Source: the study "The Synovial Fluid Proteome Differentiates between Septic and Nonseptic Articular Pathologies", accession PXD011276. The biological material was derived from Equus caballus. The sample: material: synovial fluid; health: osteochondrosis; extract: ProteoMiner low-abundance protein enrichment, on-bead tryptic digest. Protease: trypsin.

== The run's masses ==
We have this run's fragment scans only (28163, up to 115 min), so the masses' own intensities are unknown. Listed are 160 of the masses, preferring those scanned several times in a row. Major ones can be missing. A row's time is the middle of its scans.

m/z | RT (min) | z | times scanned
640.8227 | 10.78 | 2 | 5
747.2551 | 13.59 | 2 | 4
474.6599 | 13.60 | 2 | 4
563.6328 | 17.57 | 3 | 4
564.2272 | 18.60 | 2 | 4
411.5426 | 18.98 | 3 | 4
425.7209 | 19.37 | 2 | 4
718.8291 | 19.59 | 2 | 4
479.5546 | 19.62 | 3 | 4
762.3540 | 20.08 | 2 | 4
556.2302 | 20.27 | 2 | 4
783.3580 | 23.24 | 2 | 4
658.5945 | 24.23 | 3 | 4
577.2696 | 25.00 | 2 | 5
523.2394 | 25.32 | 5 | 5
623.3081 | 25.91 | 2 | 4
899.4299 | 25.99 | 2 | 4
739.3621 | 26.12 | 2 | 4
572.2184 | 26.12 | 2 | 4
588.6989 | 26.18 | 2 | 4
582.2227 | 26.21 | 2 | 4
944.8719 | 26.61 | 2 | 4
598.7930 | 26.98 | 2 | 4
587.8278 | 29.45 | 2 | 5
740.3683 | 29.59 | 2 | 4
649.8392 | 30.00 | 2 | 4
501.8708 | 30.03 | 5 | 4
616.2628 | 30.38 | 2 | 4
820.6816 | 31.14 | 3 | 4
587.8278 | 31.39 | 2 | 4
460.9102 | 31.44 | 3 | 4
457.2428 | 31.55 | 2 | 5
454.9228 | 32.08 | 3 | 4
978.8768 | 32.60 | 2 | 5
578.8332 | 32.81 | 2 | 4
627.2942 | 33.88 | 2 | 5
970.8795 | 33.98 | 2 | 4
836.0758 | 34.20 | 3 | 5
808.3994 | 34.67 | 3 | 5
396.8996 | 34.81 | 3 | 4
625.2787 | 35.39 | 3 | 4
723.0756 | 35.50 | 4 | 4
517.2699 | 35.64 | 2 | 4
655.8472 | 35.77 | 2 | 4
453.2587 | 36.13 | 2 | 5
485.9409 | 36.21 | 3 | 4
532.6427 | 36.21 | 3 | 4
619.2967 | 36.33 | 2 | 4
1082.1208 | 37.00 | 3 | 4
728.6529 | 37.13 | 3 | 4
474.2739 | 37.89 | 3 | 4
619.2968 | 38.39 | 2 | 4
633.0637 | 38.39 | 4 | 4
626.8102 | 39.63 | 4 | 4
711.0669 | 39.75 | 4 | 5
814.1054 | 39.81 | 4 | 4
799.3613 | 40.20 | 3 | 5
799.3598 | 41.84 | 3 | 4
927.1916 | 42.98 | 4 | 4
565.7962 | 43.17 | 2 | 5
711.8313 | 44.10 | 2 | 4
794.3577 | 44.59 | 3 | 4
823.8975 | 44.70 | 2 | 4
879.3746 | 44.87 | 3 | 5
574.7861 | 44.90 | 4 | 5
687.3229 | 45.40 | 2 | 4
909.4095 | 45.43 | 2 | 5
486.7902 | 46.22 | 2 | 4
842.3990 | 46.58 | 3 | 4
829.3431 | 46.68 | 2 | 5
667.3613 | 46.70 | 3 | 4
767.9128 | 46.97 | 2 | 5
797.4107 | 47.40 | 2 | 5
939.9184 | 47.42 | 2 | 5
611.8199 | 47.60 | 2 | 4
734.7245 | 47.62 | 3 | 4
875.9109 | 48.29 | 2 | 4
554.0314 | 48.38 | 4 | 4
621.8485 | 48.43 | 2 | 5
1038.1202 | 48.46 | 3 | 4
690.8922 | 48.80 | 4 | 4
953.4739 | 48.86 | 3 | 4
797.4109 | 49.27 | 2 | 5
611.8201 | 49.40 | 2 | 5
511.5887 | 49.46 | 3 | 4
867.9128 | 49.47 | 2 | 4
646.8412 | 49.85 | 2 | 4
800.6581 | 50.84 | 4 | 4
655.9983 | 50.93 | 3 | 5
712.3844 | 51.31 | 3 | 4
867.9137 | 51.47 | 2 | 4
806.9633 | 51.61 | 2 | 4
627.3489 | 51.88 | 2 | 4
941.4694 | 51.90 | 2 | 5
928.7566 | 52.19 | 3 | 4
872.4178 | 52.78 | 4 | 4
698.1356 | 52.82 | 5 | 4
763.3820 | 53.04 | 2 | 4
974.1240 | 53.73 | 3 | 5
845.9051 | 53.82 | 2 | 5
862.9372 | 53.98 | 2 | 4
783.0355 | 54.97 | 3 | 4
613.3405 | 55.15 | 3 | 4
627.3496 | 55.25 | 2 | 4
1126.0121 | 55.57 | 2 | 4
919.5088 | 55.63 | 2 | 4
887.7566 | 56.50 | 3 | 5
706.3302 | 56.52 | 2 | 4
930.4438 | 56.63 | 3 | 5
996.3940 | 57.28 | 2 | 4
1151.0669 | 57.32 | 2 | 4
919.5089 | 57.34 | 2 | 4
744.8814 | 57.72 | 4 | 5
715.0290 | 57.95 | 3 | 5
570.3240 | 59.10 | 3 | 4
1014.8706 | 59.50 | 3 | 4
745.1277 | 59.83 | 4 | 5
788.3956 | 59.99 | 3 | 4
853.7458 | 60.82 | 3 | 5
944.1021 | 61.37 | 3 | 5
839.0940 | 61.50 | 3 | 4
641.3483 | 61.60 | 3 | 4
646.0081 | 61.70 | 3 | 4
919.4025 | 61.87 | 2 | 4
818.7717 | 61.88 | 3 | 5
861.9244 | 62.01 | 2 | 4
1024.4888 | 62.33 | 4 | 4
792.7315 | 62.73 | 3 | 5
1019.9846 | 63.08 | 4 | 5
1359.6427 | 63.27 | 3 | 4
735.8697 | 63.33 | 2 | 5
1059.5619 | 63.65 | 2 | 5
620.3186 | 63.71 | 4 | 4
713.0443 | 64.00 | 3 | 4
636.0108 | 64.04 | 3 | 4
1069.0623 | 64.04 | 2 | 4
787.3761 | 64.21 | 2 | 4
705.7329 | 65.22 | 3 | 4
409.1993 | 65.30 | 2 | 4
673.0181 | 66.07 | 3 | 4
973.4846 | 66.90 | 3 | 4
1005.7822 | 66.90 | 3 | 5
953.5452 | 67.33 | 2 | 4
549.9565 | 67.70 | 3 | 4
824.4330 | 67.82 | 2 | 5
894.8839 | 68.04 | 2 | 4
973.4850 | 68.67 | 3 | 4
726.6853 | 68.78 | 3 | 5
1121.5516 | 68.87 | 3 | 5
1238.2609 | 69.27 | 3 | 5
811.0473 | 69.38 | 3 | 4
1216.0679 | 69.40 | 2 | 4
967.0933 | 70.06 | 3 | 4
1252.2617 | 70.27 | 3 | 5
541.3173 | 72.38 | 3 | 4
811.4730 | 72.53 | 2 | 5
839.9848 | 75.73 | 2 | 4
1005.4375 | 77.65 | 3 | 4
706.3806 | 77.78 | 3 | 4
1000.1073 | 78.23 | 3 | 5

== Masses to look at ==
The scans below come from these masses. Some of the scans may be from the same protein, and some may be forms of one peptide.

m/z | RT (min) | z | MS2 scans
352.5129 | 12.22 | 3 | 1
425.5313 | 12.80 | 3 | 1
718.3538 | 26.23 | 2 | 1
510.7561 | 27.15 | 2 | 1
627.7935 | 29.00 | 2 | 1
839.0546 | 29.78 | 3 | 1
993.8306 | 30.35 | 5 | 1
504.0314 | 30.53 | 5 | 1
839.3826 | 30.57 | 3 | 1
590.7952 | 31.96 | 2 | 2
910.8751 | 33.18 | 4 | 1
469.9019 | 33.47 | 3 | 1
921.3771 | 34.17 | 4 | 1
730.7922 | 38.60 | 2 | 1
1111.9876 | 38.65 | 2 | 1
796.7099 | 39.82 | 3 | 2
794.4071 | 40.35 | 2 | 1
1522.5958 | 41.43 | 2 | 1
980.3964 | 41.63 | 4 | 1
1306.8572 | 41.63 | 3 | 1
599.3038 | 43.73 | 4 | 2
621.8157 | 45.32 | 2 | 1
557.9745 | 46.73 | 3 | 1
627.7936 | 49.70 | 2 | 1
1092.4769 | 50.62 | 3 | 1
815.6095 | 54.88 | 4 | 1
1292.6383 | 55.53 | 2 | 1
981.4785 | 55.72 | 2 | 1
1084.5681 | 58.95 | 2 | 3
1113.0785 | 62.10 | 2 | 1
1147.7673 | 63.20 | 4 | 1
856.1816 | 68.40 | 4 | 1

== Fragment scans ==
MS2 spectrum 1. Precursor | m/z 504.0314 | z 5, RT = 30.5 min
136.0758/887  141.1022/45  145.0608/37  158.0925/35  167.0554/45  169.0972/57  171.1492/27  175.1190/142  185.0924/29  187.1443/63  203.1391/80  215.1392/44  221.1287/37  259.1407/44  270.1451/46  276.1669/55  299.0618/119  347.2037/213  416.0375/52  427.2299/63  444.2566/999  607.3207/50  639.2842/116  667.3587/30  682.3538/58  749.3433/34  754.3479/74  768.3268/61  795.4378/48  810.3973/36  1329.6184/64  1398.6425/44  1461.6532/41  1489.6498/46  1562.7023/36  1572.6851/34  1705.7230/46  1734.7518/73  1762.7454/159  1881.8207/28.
Fragment matches: {"immonium Y": 136.08, "int(PA-CO)": 141.10, "y1-NH3": 158.09, "int(PA)": 169.10, "y1": 175.12, "y2-NH3": 259.14, "int(PAT)": 270.15, "y2": 276.17, "y3": 347.20, "y4-NH3": 427.23, "y4": 444.26, "y5": 607.32, "b5": 639.28, "b6": 768.33, "b10": 1329.62, "a11": 1461.65, "b11": 1489.65, "b12-H2O": 1572.69, "b13": 1705.72, "a14": 1734.75, "b14": 1762.75}
Possible peptides:
- HRTEDEIRYEC(+57.02)TN(+0.98)GFYPATR	high, 95%

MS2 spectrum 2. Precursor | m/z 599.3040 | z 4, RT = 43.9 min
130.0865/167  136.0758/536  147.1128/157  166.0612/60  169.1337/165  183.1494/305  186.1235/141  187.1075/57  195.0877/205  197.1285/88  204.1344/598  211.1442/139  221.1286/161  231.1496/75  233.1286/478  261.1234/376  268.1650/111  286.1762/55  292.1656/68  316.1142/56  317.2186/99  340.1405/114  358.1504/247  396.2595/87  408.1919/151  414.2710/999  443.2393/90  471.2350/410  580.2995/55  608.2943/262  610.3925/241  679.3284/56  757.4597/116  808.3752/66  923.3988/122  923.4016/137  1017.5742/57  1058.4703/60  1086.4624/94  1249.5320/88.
Fragment matches: {"y1-NH3": 130.09, "immonium Y": 136.08, "y1": 147.11, "int(PV-CO)": 169.13, "int(PI-CO)": 183.15, "y2-H2O": 186.12, "y2-NH3": 187.11, "b2": 195.09, "int(PV)": 197.13, "y2": 204.13, "int(PI)": 211.14, "int(PY-CO)": 233.13, "int(PY)": 261.12, "int(PIG)": 268.17, "int(YK)": 292.17, "int(AED)": 316.11, "y3": 317.22, "b3-H2O": 340.14, "b3": 358.15, "y4-H2O": 396.26, "int(PYF)": 408.19, "y4": 414.27, "a4": 443.24, "b4": 471.24, "a5": 580.30, "b5": 608.29, "y6": 610.39, "b6": 679.33, "y7": 757.46, "b7": 808.38, "b8": 923.40, "y9": 1017.57, "a9": 1058.47, "b9": 1086.46, "b10": 1249.53}
Possible peptides:
- HGYLHAEDYYKPYFPVPIGK	very high, 99%

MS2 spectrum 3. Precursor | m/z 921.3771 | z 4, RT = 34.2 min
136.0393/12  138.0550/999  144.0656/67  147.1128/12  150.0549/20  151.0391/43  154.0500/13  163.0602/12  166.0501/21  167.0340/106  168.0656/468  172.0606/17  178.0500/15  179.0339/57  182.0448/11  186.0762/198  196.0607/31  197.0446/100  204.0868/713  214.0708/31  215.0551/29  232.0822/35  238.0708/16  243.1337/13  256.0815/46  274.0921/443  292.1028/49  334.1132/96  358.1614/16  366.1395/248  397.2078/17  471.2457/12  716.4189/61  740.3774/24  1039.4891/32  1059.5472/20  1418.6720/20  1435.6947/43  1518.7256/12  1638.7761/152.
Fragment matches: {"HexNAc fragment oxonium": 138.06, "HexNAc fragment oxonium": 144.07, "y1": 147.11, "HexNAc-2H2O oxonium": 168.07, "HexNAc-H2O oxonium": 186.08, "HexNAc oxonium": 204.09, "b2": 243.13, "NeuAc-H2O oxonium": 274.09, "NeuAc oxonium": 292.10, "HexHexNAc oxonium": 366.14, "y3": 397.21, "b9": 1039.49, "Y0": 1435.69, "Y1": 1638.78}
Possible peptides:
- IEFNHNAN(+2245.80)VSYK at M+1	high, 90%

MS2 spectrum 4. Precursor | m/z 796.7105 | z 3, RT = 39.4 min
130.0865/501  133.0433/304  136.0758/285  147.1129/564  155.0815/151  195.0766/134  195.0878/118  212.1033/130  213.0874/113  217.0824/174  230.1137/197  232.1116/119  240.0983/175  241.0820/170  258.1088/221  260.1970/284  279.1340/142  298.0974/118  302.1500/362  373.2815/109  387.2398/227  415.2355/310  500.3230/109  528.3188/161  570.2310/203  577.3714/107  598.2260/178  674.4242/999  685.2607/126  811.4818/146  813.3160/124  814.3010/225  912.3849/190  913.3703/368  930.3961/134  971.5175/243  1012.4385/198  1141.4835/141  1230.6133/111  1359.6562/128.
Fragment matches: {"y1-NH3": 130.09, "immonium C(cam)": 133.04, "immonium Y": 136.08, "y1": 147.11, "int(PG)": 155.08, "int(GH)": 195.09, "int(SE)": 217.08, "a2": 230.11, "b2-H2O": 240.10, "b2-NH3": 241.08, "b2": 258.11, "y2": 260.20, "int(C(+57.02)H)": 298.10, "int(PGF)": 302.15, "y3": 373.28, "int(PGFL)": 415.24, "int(PGFLL)": 528.32, "y5": 577.37, "b5-NH3": 598.23, "y6": 674.42, "b6-NH3": 685.26, "y7": 811.48, "b7-H2O": 813.32, "b7-NH3": 814.30, "b8-H2O": 912.38, "b8-NH3": 913.37, "b8": 930.40, "y8": 971.52, "b9-NH3": 1012.44, "b10-NH3": 1141.48, "y10": 1230.61, "y11": 1359.66}
Possible peptides:
- QEYGHSEVVEC(+57.02)VC(+57.02)HPGFLLK	very high, 99%

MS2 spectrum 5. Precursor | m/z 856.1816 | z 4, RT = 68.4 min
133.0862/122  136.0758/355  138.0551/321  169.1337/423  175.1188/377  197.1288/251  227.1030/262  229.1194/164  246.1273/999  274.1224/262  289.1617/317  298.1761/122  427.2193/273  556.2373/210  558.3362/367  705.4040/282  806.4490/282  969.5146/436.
Fragment matches: {"immonium Y": 136.08, "int(PV-CO)": 169.13, "y1": 175.12, "int(PV)": 197.13, "int(EP)": 227.10, "int(LD)": 229.12, "a2": 246.13, "b2": 274.12, "int(PVT)": 298.18, "int(PVTE)": 427.22, "y5": 558.34, "y6": 705.40, "y7": 806.45, "y8": 969.51}
Possible peptides:
- C(+57.02)LPVTEPEN(+0.98)GRLISSALELDQEYTFGQVVR	low, 50%
- C(+57.02)LPVTEPENGRLISSALELDQEYTFGQVVR at M+1	very low, 5%
- something else	low, 45%
The extra dalton could be deamidation or an isotope peak.

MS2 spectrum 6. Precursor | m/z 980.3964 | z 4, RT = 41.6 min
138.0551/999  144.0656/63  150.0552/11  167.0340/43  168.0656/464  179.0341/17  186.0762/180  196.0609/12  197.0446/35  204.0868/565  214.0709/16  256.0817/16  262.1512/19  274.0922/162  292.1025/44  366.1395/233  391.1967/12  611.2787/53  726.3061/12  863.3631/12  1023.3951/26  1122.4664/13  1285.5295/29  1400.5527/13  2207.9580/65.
Fragment matches: no assignments
Possible peptides: not identified

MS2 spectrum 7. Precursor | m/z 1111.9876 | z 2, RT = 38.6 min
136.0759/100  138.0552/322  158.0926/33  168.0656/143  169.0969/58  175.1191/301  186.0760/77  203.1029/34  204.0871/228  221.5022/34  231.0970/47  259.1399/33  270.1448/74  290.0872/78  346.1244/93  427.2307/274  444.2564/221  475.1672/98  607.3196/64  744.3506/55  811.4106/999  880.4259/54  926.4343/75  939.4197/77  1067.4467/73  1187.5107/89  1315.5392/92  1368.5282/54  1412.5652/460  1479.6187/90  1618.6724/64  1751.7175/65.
Compared with scan 1, this peptide measures about 293.16 Da lighter. Recurring here: that scan's y1, y4 and y5. Moved by the same mass: scan 1's b5 to 346.12 (b3 here), b6 to 475.17 (b4 here), b13 to 1412.57 (b11 here).
Fragment matches: {"immonium Y": 136.08, "y1-NH3": 158.09, "int(PA)": 169.10, "y1": 175.12, "a2": 203.10, "b2": 231.10, "y2-NH3": 259.14, "int(PAT)": 270.14, "b3": 346.12, "y4-NH3": 427.23, "y4": 444.26, "b4": 475.17, "y5": 607.32, "b6": 744.35, "y7": 811.41, "y8": 926.43, "y15²⁺": 939.42, "y10": 1187.51, "b11": 1412.57, "y12": 1479.62}
Possible peptides:
- TEDEIRYEC(+57.02)TN(+0.98)GFYPATR	very high, 99%

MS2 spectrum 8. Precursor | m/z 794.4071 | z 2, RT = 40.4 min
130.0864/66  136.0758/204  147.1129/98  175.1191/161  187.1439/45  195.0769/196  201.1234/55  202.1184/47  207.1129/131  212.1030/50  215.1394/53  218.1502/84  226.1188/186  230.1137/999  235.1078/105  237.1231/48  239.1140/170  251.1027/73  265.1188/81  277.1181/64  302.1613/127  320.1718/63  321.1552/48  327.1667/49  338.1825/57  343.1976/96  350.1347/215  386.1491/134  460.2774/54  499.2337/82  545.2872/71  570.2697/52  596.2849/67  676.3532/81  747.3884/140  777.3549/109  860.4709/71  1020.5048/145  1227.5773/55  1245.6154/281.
Fragment matches: {"y1-NH3": 130.09, "y1": 147.11, "y2-NH3": 201.12, "a2": 202.12, "b2-H2O": 212.10, "y2": 218.15, "int(PQ)": 226.12, "b2": 230.11, "b3": 343.20, "int(PQC(+57.02))": 386.15, "y4": 460.28, "int(LPQC(+57.02))": 499.23, "int(PQC(+57.02)IA)": 570.27, "y6": 676.35, "y7": 747.39, "y8": 860.47, "y9": 1020.50, "y11": 1245.62}
Possible peptides:
- TQLPQC(+57.02)IATDELAK	very high, 99%

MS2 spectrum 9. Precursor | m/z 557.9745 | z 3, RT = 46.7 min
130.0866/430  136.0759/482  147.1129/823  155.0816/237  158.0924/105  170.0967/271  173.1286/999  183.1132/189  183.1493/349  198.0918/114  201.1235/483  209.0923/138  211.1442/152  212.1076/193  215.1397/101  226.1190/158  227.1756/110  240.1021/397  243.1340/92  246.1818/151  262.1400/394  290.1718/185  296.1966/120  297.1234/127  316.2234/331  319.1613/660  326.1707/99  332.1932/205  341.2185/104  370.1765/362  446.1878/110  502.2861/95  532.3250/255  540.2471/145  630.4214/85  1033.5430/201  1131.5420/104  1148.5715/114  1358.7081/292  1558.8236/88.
Fragment matches: {"y1-NH3": 158.09, "a2": 173.13, "b2-H2O": 183.11, "b2": 201.12, "b3-H2O": 296.20, "int(PLD)": 326.17, "y4": 532.33, "y8": 1033.54, "y9-NH3": 1131.54, "y9": 1148.57, "y11": 1358.71, "y13": 1558.82}
Possible peptides:
- ISLPLDSEERPFLR	high, 90%

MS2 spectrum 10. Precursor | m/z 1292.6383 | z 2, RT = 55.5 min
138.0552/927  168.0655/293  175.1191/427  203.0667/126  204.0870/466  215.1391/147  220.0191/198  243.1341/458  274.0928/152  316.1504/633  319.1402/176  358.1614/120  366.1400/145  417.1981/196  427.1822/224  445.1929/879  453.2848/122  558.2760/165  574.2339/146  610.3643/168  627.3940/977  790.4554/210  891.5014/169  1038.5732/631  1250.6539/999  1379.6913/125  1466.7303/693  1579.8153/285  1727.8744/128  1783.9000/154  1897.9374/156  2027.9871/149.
Fragment matches: {"y1": 175.12, "b2": 203.07, "int(IE-CO)": 215.14, "int(IE)": 243.13, "b3": 316.15, "int(NGF)": 319.14, "int(DIE)": 358.16, "a4": 417.20, "b4-H2O": 427.18, "b4": 445.19, "int(PLNK)": 453.28, "b5": 558.28, "y5-NH3": 610.36, "y5": 627.39, "y6": 790.46, "y7": 891.50, "y8": 1038.57, "y10": 1250.65, "y11": 1379.69, "y12": 1466.73, "y13": 1579.82, "y15": 1783.90, "y16": 1897.94}
Possible peptides:
- SDIEIENGFISEPDFTYPLNKR	very high, 99%

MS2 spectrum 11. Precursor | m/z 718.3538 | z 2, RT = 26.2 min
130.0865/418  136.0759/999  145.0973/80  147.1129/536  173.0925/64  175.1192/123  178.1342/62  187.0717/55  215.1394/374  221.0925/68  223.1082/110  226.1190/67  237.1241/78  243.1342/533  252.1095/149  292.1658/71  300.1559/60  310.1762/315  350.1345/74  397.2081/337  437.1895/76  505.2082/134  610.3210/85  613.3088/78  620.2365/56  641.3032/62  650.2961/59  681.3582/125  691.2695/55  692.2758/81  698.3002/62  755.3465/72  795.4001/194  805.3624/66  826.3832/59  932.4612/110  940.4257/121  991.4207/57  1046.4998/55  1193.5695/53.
Fragment matches: {"y1-NH3": 130.09, "immonium Y": 136.08, "y1": 147.11, "a2": 215.14, "b2": 243.13, "int(NH)": 252.11, "y2-H2O": 292.17, "y2": 310.18, "y3": 397.21, "int(NHNA)": 437.19, "y5": 610.32, "a5": 613.31, "b5": 641.30, "y6": 681.36, "b6": 755.35, "y7": 795.40, "b7": 826.38, "y8": 932.46, "b8": 940.43, "y9": 1046.50, "y10": 1193.57}
Possible peptides:
- IEFNHNANVSYK	very high, 99%

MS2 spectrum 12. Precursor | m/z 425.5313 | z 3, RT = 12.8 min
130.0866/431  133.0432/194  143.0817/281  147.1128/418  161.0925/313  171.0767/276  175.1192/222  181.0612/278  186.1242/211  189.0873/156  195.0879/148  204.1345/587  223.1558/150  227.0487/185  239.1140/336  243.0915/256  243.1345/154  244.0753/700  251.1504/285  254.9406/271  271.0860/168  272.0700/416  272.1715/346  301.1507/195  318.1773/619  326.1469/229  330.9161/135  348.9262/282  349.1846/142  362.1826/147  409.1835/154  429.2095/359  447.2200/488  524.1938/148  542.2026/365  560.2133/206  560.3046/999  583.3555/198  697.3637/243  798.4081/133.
Fragment matches: {"y1-NH3": 130.09, "immonium C(cam)": 133.04, "y1": 147.11, "int(TS-CO)": 161.09, "int(TS-H2O)": 171.08, "y2-H2O": 186.12, "int(TS)": 189.09, "y2": 204.13, "int(HL-CO)": 223.16, "int(TH)": 239.11, "int(LE)": 243.13, "int(HL)": 251.15, "b2-H2O": 271.09, "b2-NH3": 272.07, "y3-NH3": 301.15, "y3": 318.18, "int(STH)": 326.15, "y6²⁺": 349.18, "y4-H2O": 429.21, "y4": 447.22, "b5-H2O": 560.21, "y5": 560.30, "y6": 697.36, "y7": 798.41}
Possible peptides:
- QC(+57.02)TSTHLENGK	very high, 99%

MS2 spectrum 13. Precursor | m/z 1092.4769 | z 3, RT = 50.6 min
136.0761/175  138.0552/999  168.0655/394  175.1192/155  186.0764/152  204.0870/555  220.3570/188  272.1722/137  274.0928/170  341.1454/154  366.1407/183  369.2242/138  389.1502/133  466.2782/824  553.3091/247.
Fragment matches: {"immonium Y": 136.08, "y1": 175.12, "y2": 272.17, "int(PDQ)": 341.15, "y3": 369.22, "b3": 389.15, "y4": 466.28, "y5": 553.31}
Possible peptides:
- VEC(+57.02)YSGYSLPDQQSLM(+15.99)TC(+57.02)TENGWSPPPR	low, 60%
- something else	low, 40%

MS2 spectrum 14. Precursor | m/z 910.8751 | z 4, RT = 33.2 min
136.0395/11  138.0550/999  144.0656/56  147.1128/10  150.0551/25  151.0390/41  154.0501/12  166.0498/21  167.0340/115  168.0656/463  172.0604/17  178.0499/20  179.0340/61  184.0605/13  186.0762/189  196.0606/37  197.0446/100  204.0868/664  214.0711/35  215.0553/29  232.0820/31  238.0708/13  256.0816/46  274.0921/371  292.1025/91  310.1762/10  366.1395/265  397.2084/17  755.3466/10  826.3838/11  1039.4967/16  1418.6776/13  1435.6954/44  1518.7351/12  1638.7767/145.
Fragment matches: {"HexNAc fragment oxonium": 138.06, "HexNAc fragment oxonium": 144.07, "y1": 147.11, "HexNAc-2H2O oxonium": 168.07, "HexNAc-H2O oxonium": 186.08, "HexNAc oxonium": 204.09, "NeuAc-H2O oxonium": 274.09, "NeuAc oxonium": 292.10, "y2": 310.18, "HexHexNAc oxonium": 366.14, "y3": 397.21, "b6": 755.35, "b7": 826.38, "b9": 1039.50, "Y0": 1435.70, "Y1": 1638.78}
Possible peptides:
- IEFNHNAN(+2204.77)VSYK	high, 90%

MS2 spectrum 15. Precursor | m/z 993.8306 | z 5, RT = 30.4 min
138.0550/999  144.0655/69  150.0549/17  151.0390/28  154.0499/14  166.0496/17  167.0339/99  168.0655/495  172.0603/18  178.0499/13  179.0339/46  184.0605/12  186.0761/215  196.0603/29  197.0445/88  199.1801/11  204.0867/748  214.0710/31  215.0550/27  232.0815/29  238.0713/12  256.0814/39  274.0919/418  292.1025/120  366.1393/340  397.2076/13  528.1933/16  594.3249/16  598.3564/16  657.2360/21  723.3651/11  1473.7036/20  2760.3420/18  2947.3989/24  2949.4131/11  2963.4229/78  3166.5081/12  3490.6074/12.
Fragment matches: no assignments
Possible peptides: not identified

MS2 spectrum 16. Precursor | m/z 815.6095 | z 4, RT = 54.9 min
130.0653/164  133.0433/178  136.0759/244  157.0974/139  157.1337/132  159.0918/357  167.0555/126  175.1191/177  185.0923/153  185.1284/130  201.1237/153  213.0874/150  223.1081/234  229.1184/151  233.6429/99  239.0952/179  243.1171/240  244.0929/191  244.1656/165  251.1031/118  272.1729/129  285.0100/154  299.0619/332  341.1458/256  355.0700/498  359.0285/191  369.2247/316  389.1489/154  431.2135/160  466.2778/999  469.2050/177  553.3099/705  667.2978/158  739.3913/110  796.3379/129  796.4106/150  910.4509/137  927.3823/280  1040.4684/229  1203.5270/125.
Fragment matches: {"immonium C(cam)": 133.04, "immonium Y": 136.08, "int(SP-CO)": 157.10, "immonium W": 159.09, "y1": 175.12, "int(SP)": 185.09, "a2": 201.12, "int(PD)": 213.09, "int(YS-CO)": 223.11, "b2": 229.12, "y4²⁺": 233.64, "int(DQ)": 244.09, "int(YS)": 251.10, "y2": 272.17, "int(PDQ)": 341.15, "y3": 369.22, "b3": 389.15, "y4": 466.28, "int(PDQQ)": 469.21, "y5": 553.31, "y6": 739.39, "y7": 796.41, "y8": 910.45}
Possible peptides:
- VEC(+57.02)YSGYSLPDQQSLMTC(+57.02)TENGWSPPPR	high, 90%
Probable second peptide in the scan: ALDQYLMEFNAC(+57.02)R (2+), giving b2 185.13, y5 667.30, y6 796.34, y7 927.38, y8 1040.47, y9 1203.53

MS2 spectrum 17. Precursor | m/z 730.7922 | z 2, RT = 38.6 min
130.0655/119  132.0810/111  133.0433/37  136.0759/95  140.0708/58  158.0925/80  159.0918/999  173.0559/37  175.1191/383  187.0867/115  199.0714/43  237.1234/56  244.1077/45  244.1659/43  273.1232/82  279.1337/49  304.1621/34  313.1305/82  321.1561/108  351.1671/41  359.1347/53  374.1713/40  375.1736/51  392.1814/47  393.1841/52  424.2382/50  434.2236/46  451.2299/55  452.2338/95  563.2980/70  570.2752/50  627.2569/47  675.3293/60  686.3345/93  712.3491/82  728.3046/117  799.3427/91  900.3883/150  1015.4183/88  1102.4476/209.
Fragment matches: {"immonium C(cam)": 133.04, "immonium Y": 136.08, "y1-NH3": 158.09, "immonium W": 159.09, "b2": 173.06, "y1": 175.12, "int(GW)": 244.11, "y2": 304.16, "b3": 359.13, "y4": 627.26, "y5": 728.30, "y6": 799.34, "y7": 900.39, "y8": 1015.42, "y9": 1102.45}
Possible peptides:
- DGWSDTATC(+57.02)YER	very high, 99%

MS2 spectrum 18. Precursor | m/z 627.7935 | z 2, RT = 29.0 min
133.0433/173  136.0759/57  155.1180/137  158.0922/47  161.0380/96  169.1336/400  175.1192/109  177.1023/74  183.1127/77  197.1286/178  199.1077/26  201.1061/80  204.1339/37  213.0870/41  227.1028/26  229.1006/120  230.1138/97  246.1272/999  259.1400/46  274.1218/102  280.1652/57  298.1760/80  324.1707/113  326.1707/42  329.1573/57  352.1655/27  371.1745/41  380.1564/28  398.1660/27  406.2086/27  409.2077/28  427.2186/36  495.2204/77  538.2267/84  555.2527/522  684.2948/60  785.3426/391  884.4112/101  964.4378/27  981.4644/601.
Fragment matches: {"a1": 133.04, "y1-NH3": 158.09, "int(PV-CO)": 169.13, "y1": 175.12, "int(PV)": 197.13, "int(EP-CO)": 199.11, "int(EP)": 227.10, "a2": 246.13, "b2": 274.12, "int(PVT-H2O)": 280.17, "int(PVT)": 298.18, "y3": 329.16, "b3": 371.17, "int(PVTE)": 427.22, "y5-NH3": 538.23, "y5": 555.25, "y6": 684.29, "y7": 785.34, "y8": 884.41, "y9-NH3": 964.44, "y9": 981.46}
Possible peptides:
- C(+57.02)LPVTEPEN(-17.03)GR	moderate, 70%
- something else	very low, 30%

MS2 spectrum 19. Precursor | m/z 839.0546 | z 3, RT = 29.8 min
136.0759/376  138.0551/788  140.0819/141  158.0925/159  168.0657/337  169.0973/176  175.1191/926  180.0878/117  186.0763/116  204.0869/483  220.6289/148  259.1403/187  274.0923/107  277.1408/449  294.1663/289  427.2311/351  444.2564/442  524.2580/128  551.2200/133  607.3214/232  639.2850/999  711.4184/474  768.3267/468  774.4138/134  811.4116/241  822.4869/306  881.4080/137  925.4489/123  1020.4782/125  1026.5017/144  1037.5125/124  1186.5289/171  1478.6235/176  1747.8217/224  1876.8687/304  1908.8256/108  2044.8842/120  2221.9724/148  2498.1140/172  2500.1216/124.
Against scan 1, this peptide measures about 0.98 Da lighter. Shared peaks include that scan's b5, b6, y1, y4 and y5.
Fragment matches: {"immonium Y": 136.08, "y1-NH3": 158.09, "int(PA)": 169.10, "y1": 175.12, "y2-NH3": 259.14, "b2-NH3": 277.14, "b2": 294.17, "y4-NH3": 427.23, "y4": 444.26, "b4": 524.26, "y5": 607.32, "b5": 639.29, "b6": 768.33, "y7": 811.41, "b7": 881.41, "y8": 925.45, "b8-NH3": 1020.48, "y9": 1026.50, "b8": 1037.51, "y10": 1186.53, "y12": 1478.62, "y14": 1747.82, "y15": 1876.87, "b15": 1908.83, "y18": 2221.97}
Possible peptides:
- HRTEDEIRYEC(+57.02)TNGFYPATR	very high, 99%

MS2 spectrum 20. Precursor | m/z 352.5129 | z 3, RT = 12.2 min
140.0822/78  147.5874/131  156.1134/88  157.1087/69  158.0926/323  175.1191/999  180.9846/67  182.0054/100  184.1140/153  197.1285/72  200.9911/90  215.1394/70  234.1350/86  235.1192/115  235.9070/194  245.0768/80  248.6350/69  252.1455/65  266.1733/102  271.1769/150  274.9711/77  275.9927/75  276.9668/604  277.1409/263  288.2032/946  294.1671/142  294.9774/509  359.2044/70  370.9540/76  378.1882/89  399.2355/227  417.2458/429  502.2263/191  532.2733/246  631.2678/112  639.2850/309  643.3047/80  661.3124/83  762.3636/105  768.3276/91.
Compared with scan 19, the neutral mass is about 1459.63 Da lighter. Recurring here: that scan's b2, b5, b6 and y1. Moved by the same mass: scan 19's y14 to 288.20 (y2 here), y15 to 417.25 (y3 here), y18 to 762.36 (y6 here).
Fragment matches: {"b2²⁺": 147.59, "y1-H2O": 157.11, "y1-NH3": 158.09, "y1": 175.12, "int(ED)": 245.08, "a2": 266.17, "y2-NH3": 271.18, "b2-NH3": 277.14, "y2": 288.20, "b2": 294.17, "b3-NH3": 378.19, "y3-H2O": 399.24, "y3": 417.25, "int(RTED)": 502.23, "y4": 532.27, "b5": 639.29, "y5-H2O": 643.30, "y5": 661.31, "y6": 762.36, "b6": 768.33}
Possible peptides:
- HRTEDEIR	very high, 99%

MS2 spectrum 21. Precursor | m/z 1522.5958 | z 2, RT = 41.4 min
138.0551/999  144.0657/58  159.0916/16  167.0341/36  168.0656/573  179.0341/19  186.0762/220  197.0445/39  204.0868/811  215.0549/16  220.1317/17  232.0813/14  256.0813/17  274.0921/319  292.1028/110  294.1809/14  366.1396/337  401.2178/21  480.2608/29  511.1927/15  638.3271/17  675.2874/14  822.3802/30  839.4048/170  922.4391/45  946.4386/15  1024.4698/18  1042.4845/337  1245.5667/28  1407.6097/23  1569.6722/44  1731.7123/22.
Fragment matches: {"HexNAc fragment oxonium": 138.06, "HexNAc fragment oxonium": 144.07, "immonium W": 159.09, "HexNAc-2H2O oxonium": 168.07, "HexNAc-H2O oxonium": 186.08, "HexNAc oxonium": 204.09, "NeuAc-H2O oxonium": 274.09, "NeuAc oxonium": 292.10, "y2": 294.18, "HexHexNAc oxonium": 366.14, "y3": 480.26, "y5": 638.33, "b6-H2O": 675.29, "Y0": 839.40, "Y1": 1042.48, "Y2": 1245.57, "Y3": 1407.61, "Y4": 1569.67, "Y5": 1731.71}
Possible peptides:
- SN(+2204.77)GTWFK	high, 90%

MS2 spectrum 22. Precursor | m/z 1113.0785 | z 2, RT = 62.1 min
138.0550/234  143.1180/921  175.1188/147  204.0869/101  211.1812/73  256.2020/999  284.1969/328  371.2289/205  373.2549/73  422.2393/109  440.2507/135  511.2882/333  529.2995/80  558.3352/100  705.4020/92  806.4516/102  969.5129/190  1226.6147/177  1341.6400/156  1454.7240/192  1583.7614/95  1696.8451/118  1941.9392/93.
Fragment matches: {"a1": 143.12, "y1": 175.12, "a2": 256.20, "b2": 284.20, "b3": 371.23, "y3": 373.25, "b4-H2O": 440.25, "b5-H2O": 511.29, "b5": 529.30, "y5": 558.34, "y6": 705.40, "y7": 806.45, "y8": 969.51, "y10": 1226.61, "y11": 1341.64, "y12": 1454.72, "y13": 1583.76, "y14": 1696.85, "y17": 1941.94}
Possible peptides:
- (+57.02)-LISSALELDQEYTFGQVVR	moderate, 70%
- something else	very low, 30%

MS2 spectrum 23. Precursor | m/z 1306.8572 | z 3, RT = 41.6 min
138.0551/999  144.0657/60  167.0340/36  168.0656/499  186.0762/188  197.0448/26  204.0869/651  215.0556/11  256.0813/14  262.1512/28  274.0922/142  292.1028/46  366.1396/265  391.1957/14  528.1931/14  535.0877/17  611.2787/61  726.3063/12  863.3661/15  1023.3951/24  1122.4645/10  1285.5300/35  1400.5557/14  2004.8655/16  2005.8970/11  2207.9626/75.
Fragment matches: {"HexNAc fragment oxonium": 138.06, "HexNAc fragment oxonium": 144.07, "HexNAc-2H2O oxonium": 168.07, "HexNAc-H2O oxonium": 186.08, "HexNAc oxonium": 204.09, "y2": 262.15, "NeuAc-H2O oxonium": 274.09, "NeuAc oxonium": 292.10, "HexHexNAc oxonium": 366.14, "b3": 391.20, "Hex2HexNAc oxonium": 528.19, "y5": 611.28, "y6": 726.31, "y7": 863.37, "y8": 1023.40, "y9": 1122.46, "y10": 1285.53, "y11": 1400.56, "Y0": 2004.87, "Y1": 2207.96}
Possible peptides:
- LN(+1913.68)YTLDYVC(+57.02)HDGYESR	high, 90%

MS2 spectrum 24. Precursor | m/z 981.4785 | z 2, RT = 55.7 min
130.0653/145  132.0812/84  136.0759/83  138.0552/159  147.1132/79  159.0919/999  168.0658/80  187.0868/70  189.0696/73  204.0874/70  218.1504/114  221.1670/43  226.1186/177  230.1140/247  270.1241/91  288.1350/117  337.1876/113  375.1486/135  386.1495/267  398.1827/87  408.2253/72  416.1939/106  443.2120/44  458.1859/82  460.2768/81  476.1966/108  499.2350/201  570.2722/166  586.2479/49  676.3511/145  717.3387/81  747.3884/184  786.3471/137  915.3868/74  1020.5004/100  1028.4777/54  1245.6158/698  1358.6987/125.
Against scan 8, this peptide measures about 374.14 Da heavier. The peaks in common include that scan's y1, y2, y4, y6, y7, y9 and y11. Moved by the same mass: that scan's b3 to 717.34 (b6 here).
Fragment matches: {"y1": 147.11, "immonium W": 159.09, "b2": 189.07, "y2": 218.15, "int(PQ)": 226.12, "int(TQ)": 230.11, "int(WT-H2O)": 270.12, "int(WT)": 288.14, "b3": 375.15, "int(PQC(+57.02))": 386.15, "int(WTQ-H2O)": 398.18, "int(WTQ)": 416.19, "b4-H2O": 458.19, "y4": 460.28, "b4": 476.20, "int(LPQC(+57.02))": 499.24, "int(PQC(+57.02)IA)": 570.27, "b5-H2O": 586.25, "y6": 676.35, "b6": 717.34, "y7": 747.39, "y9": 1020.50, "y11": 1245.62, "y12": 1358.70}
Possible peptides:
- GMWTQLPQC(+57.02)IATDELAK	very high, 99%

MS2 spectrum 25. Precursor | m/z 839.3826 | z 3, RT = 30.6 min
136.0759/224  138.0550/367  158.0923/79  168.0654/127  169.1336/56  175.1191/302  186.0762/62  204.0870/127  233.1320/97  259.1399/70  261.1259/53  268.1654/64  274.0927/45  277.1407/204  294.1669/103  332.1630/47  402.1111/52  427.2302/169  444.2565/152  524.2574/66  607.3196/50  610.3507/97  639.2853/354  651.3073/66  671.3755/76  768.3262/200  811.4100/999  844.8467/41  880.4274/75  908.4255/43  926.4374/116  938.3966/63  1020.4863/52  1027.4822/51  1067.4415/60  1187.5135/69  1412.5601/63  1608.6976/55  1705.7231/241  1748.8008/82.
The same neutral mass as scan 1, in a different charge state and at about the same time. Recurring here: scan 1's b5, b6, b13, y1, y4 and y5.
Fragment matches: {"immonium Y": 136.08, "y1-NH3": 158.09, "y1": 175.12, "y2-NH3": 259.14, "b2-NH3": 277.14, "b2": 294.17, "int(YPA)": 332.16, "y4-NH3": 427.23, "y4": 444.26, "b4": 524.26, "y5": 607.32, "b5": 639.29, "b6": 768.33, "y7": 811.41, "b13-NH3²⁺": 844.85, "y8-H2O": 908.43, "y8": 926.44, "b8-NH3": 1020.49, "y9": 1027.48, "y10": 1187.51, "b13": 1705.72, "y14": 1748.80}
Possible peptides:
- HRTEDEIRYEC(+57.02)TN(+0.98)GFYPATR	very high, 99%

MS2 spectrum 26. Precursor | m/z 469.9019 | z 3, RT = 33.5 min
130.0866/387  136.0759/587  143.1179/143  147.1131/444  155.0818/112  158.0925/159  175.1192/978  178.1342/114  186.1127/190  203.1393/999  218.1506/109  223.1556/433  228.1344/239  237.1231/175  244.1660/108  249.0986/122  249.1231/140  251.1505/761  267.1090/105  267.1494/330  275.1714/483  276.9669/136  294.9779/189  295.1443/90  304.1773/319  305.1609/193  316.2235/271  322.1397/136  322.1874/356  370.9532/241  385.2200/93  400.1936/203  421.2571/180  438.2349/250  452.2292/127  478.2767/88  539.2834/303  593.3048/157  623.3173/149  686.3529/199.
Fragment matches: {"y1-NH3": 130.09, "immonium Y": 136.08, "y1": 147.11, "y2": 218.15, "a2": 223.16, "int(AVG)": 228.13, "int(FT)": 249.12, "b2": 251.15, "y3": 275.17, "b3-H2O": 304.18, "int(TYG)": 322.14, "b3": 322.19, "b4": 421.26, "y4": 438.23, "b5": 478.28, "y5": 539.28, "b6": 593.30, "y6": 686.35}
Possible peptides:
- HLAVGDEFTYGAK	very high, 99%

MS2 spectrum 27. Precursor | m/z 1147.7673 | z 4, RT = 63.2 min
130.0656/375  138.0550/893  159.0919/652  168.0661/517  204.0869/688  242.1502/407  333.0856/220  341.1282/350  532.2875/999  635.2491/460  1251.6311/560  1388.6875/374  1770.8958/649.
Fragment matches: {"immonium W": 159.09, "b2": 242.15, "int(C(+57.02)GD)": 333.09, "y4": 532.29, "int(PTC(+57.02)FE)": 635.25, "y11": 1251.63, "y12": 1388.69, "y16": 1770.90}
Possible peptides:
- IQC(+57.02)VDGEWTTLPTC(+57.02)FEEESTC(+57.02)GDVPGLDHGYVELSAPPYR at M+3	low, 60%
- something else	low, 40%

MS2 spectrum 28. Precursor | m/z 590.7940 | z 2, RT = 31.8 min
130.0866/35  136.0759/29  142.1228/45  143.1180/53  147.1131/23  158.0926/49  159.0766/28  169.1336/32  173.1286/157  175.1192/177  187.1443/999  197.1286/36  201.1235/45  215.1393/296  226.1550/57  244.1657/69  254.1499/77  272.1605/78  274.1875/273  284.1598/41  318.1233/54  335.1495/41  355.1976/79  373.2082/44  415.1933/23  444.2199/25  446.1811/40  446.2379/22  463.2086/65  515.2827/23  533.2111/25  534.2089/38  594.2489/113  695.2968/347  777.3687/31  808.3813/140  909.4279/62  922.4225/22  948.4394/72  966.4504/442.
Fragment matches: {"y1-NH3": 158.09, "int(GT)": 159.08, "y1": 175.12, "a2": 187.14, "b2-H2O": 197.13, "b2": 215.14, "a3": 244.17, "b3-H2O": 254.15, "b3": 272.16, "y2-NH3": 318.12, "y2": 335.15, "b4-H2O": 355.20, "b4": 373.21, "y3-NH3": 446.18, "y3": 463.21, "y4": 594.25, "y5": 695.30, "y6": 808.38, "y7": 909.43, "y8-H2O": 948.44, "y8": 966.45}
Possible peptides:
- TLGTITMQC(+57.02)R	very high, 99%

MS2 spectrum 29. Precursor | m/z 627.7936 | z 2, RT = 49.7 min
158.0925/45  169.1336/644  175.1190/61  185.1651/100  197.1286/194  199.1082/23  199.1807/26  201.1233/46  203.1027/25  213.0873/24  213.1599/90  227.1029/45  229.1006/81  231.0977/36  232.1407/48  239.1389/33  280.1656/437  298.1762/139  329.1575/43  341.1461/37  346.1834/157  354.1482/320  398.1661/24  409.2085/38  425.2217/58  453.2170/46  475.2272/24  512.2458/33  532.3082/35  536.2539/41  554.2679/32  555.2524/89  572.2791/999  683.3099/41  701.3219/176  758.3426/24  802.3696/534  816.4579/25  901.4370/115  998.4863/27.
Fragment matches: {"y1-NH3": 158.09, "int(PV-CO)": 169.13, "y1": 175.12, "int(PV)": 197.13, "int(EP-CO)": 199.11, "int(VT)": 201.12, "int(TE-CO)": 203.10, "int(TE-H2O)": 213.09, "int(EP)": 227.10, "a2": 229.10, "int(TE)": 231.10, "y2": 232.14, "int(PVT-H2O)": 280.17, "int(PVT)": 298.18, "y3-NH3": 329.16, "int(PEN)": 341.15, "y3": 346.18, "b3": 354.15, "int(PENG)": 398.17, "a4": 425.22, "b4": 453.22, "y4": 475.23, "b5-H2O": 536.25, "b5": 554.27, "y5-NH3": 555.25, "y5": 572.28, "b6": 683.31, "y6": 701.32, "y7": 802.37, "y8": 901.44, "y9": 998.49}
Possible peptides:
- C(+39.99)LPVTEPENGR	moderate, 75%
- something else	very low, 25%

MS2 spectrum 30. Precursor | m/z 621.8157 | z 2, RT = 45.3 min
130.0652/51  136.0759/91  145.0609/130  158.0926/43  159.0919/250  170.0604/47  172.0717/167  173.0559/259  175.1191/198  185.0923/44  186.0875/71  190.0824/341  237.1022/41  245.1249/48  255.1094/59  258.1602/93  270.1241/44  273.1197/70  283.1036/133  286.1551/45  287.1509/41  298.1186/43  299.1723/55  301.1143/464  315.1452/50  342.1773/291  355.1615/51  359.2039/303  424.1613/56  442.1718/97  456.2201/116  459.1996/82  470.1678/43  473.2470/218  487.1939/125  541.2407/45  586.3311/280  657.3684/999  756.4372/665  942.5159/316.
Fragment matches: {"a2": 145.06, "y1-NH3": 158.09, "immonium W": 159.09, "b2": 173.06, "y1": 175.12, "int(PS)": 185.09, "int(GQ)": 186.09, "y2-NH3": 245.12, "int(WV-CO)": 258.16, "a3": 273.12, "b3-H2O": 283.10, "int(WV)": 286.16, "int(QW-CO)": 287.15, "int(ALN)": 299.17, "b3": 301.11, "int(QW)": 315.15, "y3-NH3": 342.18, "y3": 359.20, "y4-NH3": 456.22, "a4": 459.20, "b4-NH3": 470.17, "y4": 473.25, "b4": 487.19, "y5": 586.33, "y6": 657.37, "y7": 756.44, "y8": 942.52}
Possible peptides:
- N(+0.98)GQWVALNPSR	high, 90%
- NGQ(+0.98)WVALNPSR	very low, 5%
The peaks do not settle the modification site.

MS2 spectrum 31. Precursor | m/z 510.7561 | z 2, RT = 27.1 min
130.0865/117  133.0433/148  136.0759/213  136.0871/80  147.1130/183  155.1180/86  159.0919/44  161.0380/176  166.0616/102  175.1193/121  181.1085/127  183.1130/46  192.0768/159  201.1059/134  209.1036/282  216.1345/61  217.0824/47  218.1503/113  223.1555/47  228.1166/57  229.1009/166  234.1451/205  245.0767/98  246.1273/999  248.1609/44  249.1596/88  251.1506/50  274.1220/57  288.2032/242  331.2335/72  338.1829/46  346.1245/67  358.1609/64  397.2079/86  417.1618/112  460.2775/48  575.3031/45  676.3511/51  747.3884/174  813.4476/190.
Relative to scan 8, the neutral mass is about 567.30 Da lighter. Shared peaks include that scan's y1, y2, y4, y6 and y7.
Fragment matches: {"y1-NH3": 130.09, "a1": 133.04, "y1": 147.11, "y2": 218.15, "a2": 246.13, "b2": 274.12, "y3": 331.23, "int(TDE)": 346.12, "int(DEL)": 358.16, "int(ATDE)": 417.16, "y4": 460.28, "y5": 575.30, "y6": 676.35, "y7": 747.39}
Possible peptides:
- C(+57.02)IATDELAK	very high, 99%

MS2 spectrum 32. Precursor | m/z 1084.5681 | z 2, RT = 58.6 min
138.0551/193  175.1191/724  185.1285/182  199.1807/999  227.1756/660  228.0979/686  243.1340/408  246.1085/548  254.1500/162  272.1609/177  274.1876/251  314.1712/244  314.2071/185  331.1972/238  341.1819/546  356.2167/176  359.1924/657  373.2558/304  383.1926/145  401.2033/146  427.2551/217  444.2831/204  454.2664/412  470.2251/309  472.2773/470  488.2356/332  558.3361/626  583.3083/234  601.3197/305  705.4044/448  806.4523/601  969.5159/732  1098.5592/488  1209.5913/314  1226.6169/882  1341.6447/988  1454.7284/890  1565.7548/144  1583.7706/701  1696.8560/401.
Fragment matches: {"y1": 175.12, "int(AL)": 185.13, "a2": 199.18, "b2": 227.18, "int(SSA-H2O)": 228.10, "int(LE)": 243.13, "int(SSA)": 246.11, "int(SAL-H2O)": 254.15, "int(SAL)": 272.16, "y2": 274.19, "int(ALE)": 314.17, "b3": 314.21, "int(LEL)": 356.22, "int(ISSA)": 359.19, "y3": 373.26, "int(SALE)": 401.20, "int(ALEL)": 427.26, "a5": 444.28, "b5-H2O": 454.27, "b5": 472.28, "y5": 558.34, "y6": 705.40, "y7": 806.45, "y8": 969.52, "y9": 1098.56, "y10-NH3": 1209.59, "y10": 1226.62, "y11": 1341.64, "y12": 1454.73, "y13-H2O": 1565.75, "y13": 1583.77, "y14": 1696.86}
Possible peptides:
- LISSALELDQEYTFGQVVR	very high, 99%

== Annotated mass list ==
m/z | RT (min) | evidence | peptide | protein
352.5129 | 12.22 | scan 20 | HRTEDEIR | CFH
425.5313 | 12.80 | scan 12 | QC(+57.02)TSTHLENGK | a variant or close relative of CFH
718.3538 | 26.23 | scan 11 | IEFNHNANVSYK | CFH
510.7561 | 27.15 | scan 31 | C(+57.02)IATDELAK | CFH
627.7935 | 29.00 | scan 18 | C(+57.02)LPVTEPEN(-17.03)GR (uncertain) | CFH, if the peptide is right
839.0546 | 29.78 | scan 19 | HRTEDEIRYEC(+57.02)TNGFYPATR | CFH
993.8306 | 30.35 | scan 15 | unknown | -
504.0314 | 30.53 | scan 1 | HRTEDEIRYEC(+57.02)TN(+0.98)GFYPATR | CFH
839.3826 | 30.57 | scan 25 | HRTEDEIRYEC(+57.02)TN(+0.98)GFYPATR | CFH
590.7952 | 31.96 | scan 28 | TLGTITMQC(+57.02)R | CFH
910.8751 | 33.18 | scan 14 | IEFNHNAN(+2204.77)VSYK | CFH
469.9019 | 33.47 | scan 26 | HLAVGDEFTYGAK | CFH
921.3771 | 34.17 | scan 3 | IEFNHNAN(+2245.80)VSYK at M+1 | CFH
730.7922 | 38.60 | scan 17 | DGWSDTATC(+57.02)YER | CFH
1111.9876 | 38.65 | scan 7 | TEDEIRYEC(+57.02)TN(+0.98)GFYPATR | CFH
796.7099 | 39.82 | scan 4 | QEYGHSEVVEC(+57.02)VC(+57.02)HPGFLLK | CFH
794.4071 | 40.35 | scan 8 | TQLPQC(+57.02)IATDELAK | CFH
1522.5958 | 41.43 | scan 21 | SN(+2204.77)GTWFK | CFH
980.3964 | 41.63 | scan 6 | unknown | -
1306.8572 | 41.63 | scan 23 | LN(+1913.68)YTLDYVC(+57.02)HDGYESR | CFH
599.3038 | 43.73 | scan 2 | HGYLHAEDYYKPYFPVPIGK | CFH
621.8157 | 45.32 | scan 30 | N(+0.98)GQWVALNPSR (site uncertain) | CFH
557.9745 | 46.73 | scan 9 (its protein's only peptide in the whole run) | ISLPLDSEERPFLR | SEMA4B (rests on one peptide)
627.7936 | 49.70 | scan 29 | C(+39.99)LPVTEPENGR (uncertain) | CFH, if the peptide is right
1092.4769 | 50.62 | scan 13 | VEC(+57.02)YSGYSLPDQQSLM(+15.99)TC(+57.02)TENGWSPPPR (uncertain) | CFH, if the peptide is right
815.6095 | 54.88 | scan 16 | VEC(+57.02)YSGYSLPDQQSLMTC(+57.02)TENGWSPPPR | CFH
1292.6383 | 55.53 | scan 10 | SDIEIENGFISEPDFTYPLNKR | CFH
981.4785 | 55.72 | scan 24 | GMWTQLPQC(+57.02)IATDELAK | CFH
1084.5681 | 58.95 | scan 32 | LISSALELDQEYTFGQVVR | CFH
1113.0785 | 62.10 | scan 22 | (+57.02)-LISSALELDQEYTFGQVVR (uncertain) | CFH, if the peptide is right
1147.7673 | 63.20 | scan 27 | IQC(+57.02)VDGEWTTLPTC(+57.02)FEEESTC(+57.02)GDVPGLDHGYVELSAPPYR at M+3 (uncertain) | CFH, if the peptide is right
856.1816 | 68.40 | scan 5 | C(+57.02)LPVTEPEN(+0.98)GRLISSALELDQEYTFGQVVR (uncertain) | CFH, if the peptide is right

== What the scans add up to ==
- Scans 1, 2, 3, 4, 7, 8, 10, 11, 12, 14, 16, 17, 19, 20, 21, 23, 24, 25, 26, 28, 30, 31 and 32: 19 peptides of Complement factor H (CFH, F7E3H8) or of its close relatives. Scans 5, 13, 18, 22, 27 and 29 may belong here too.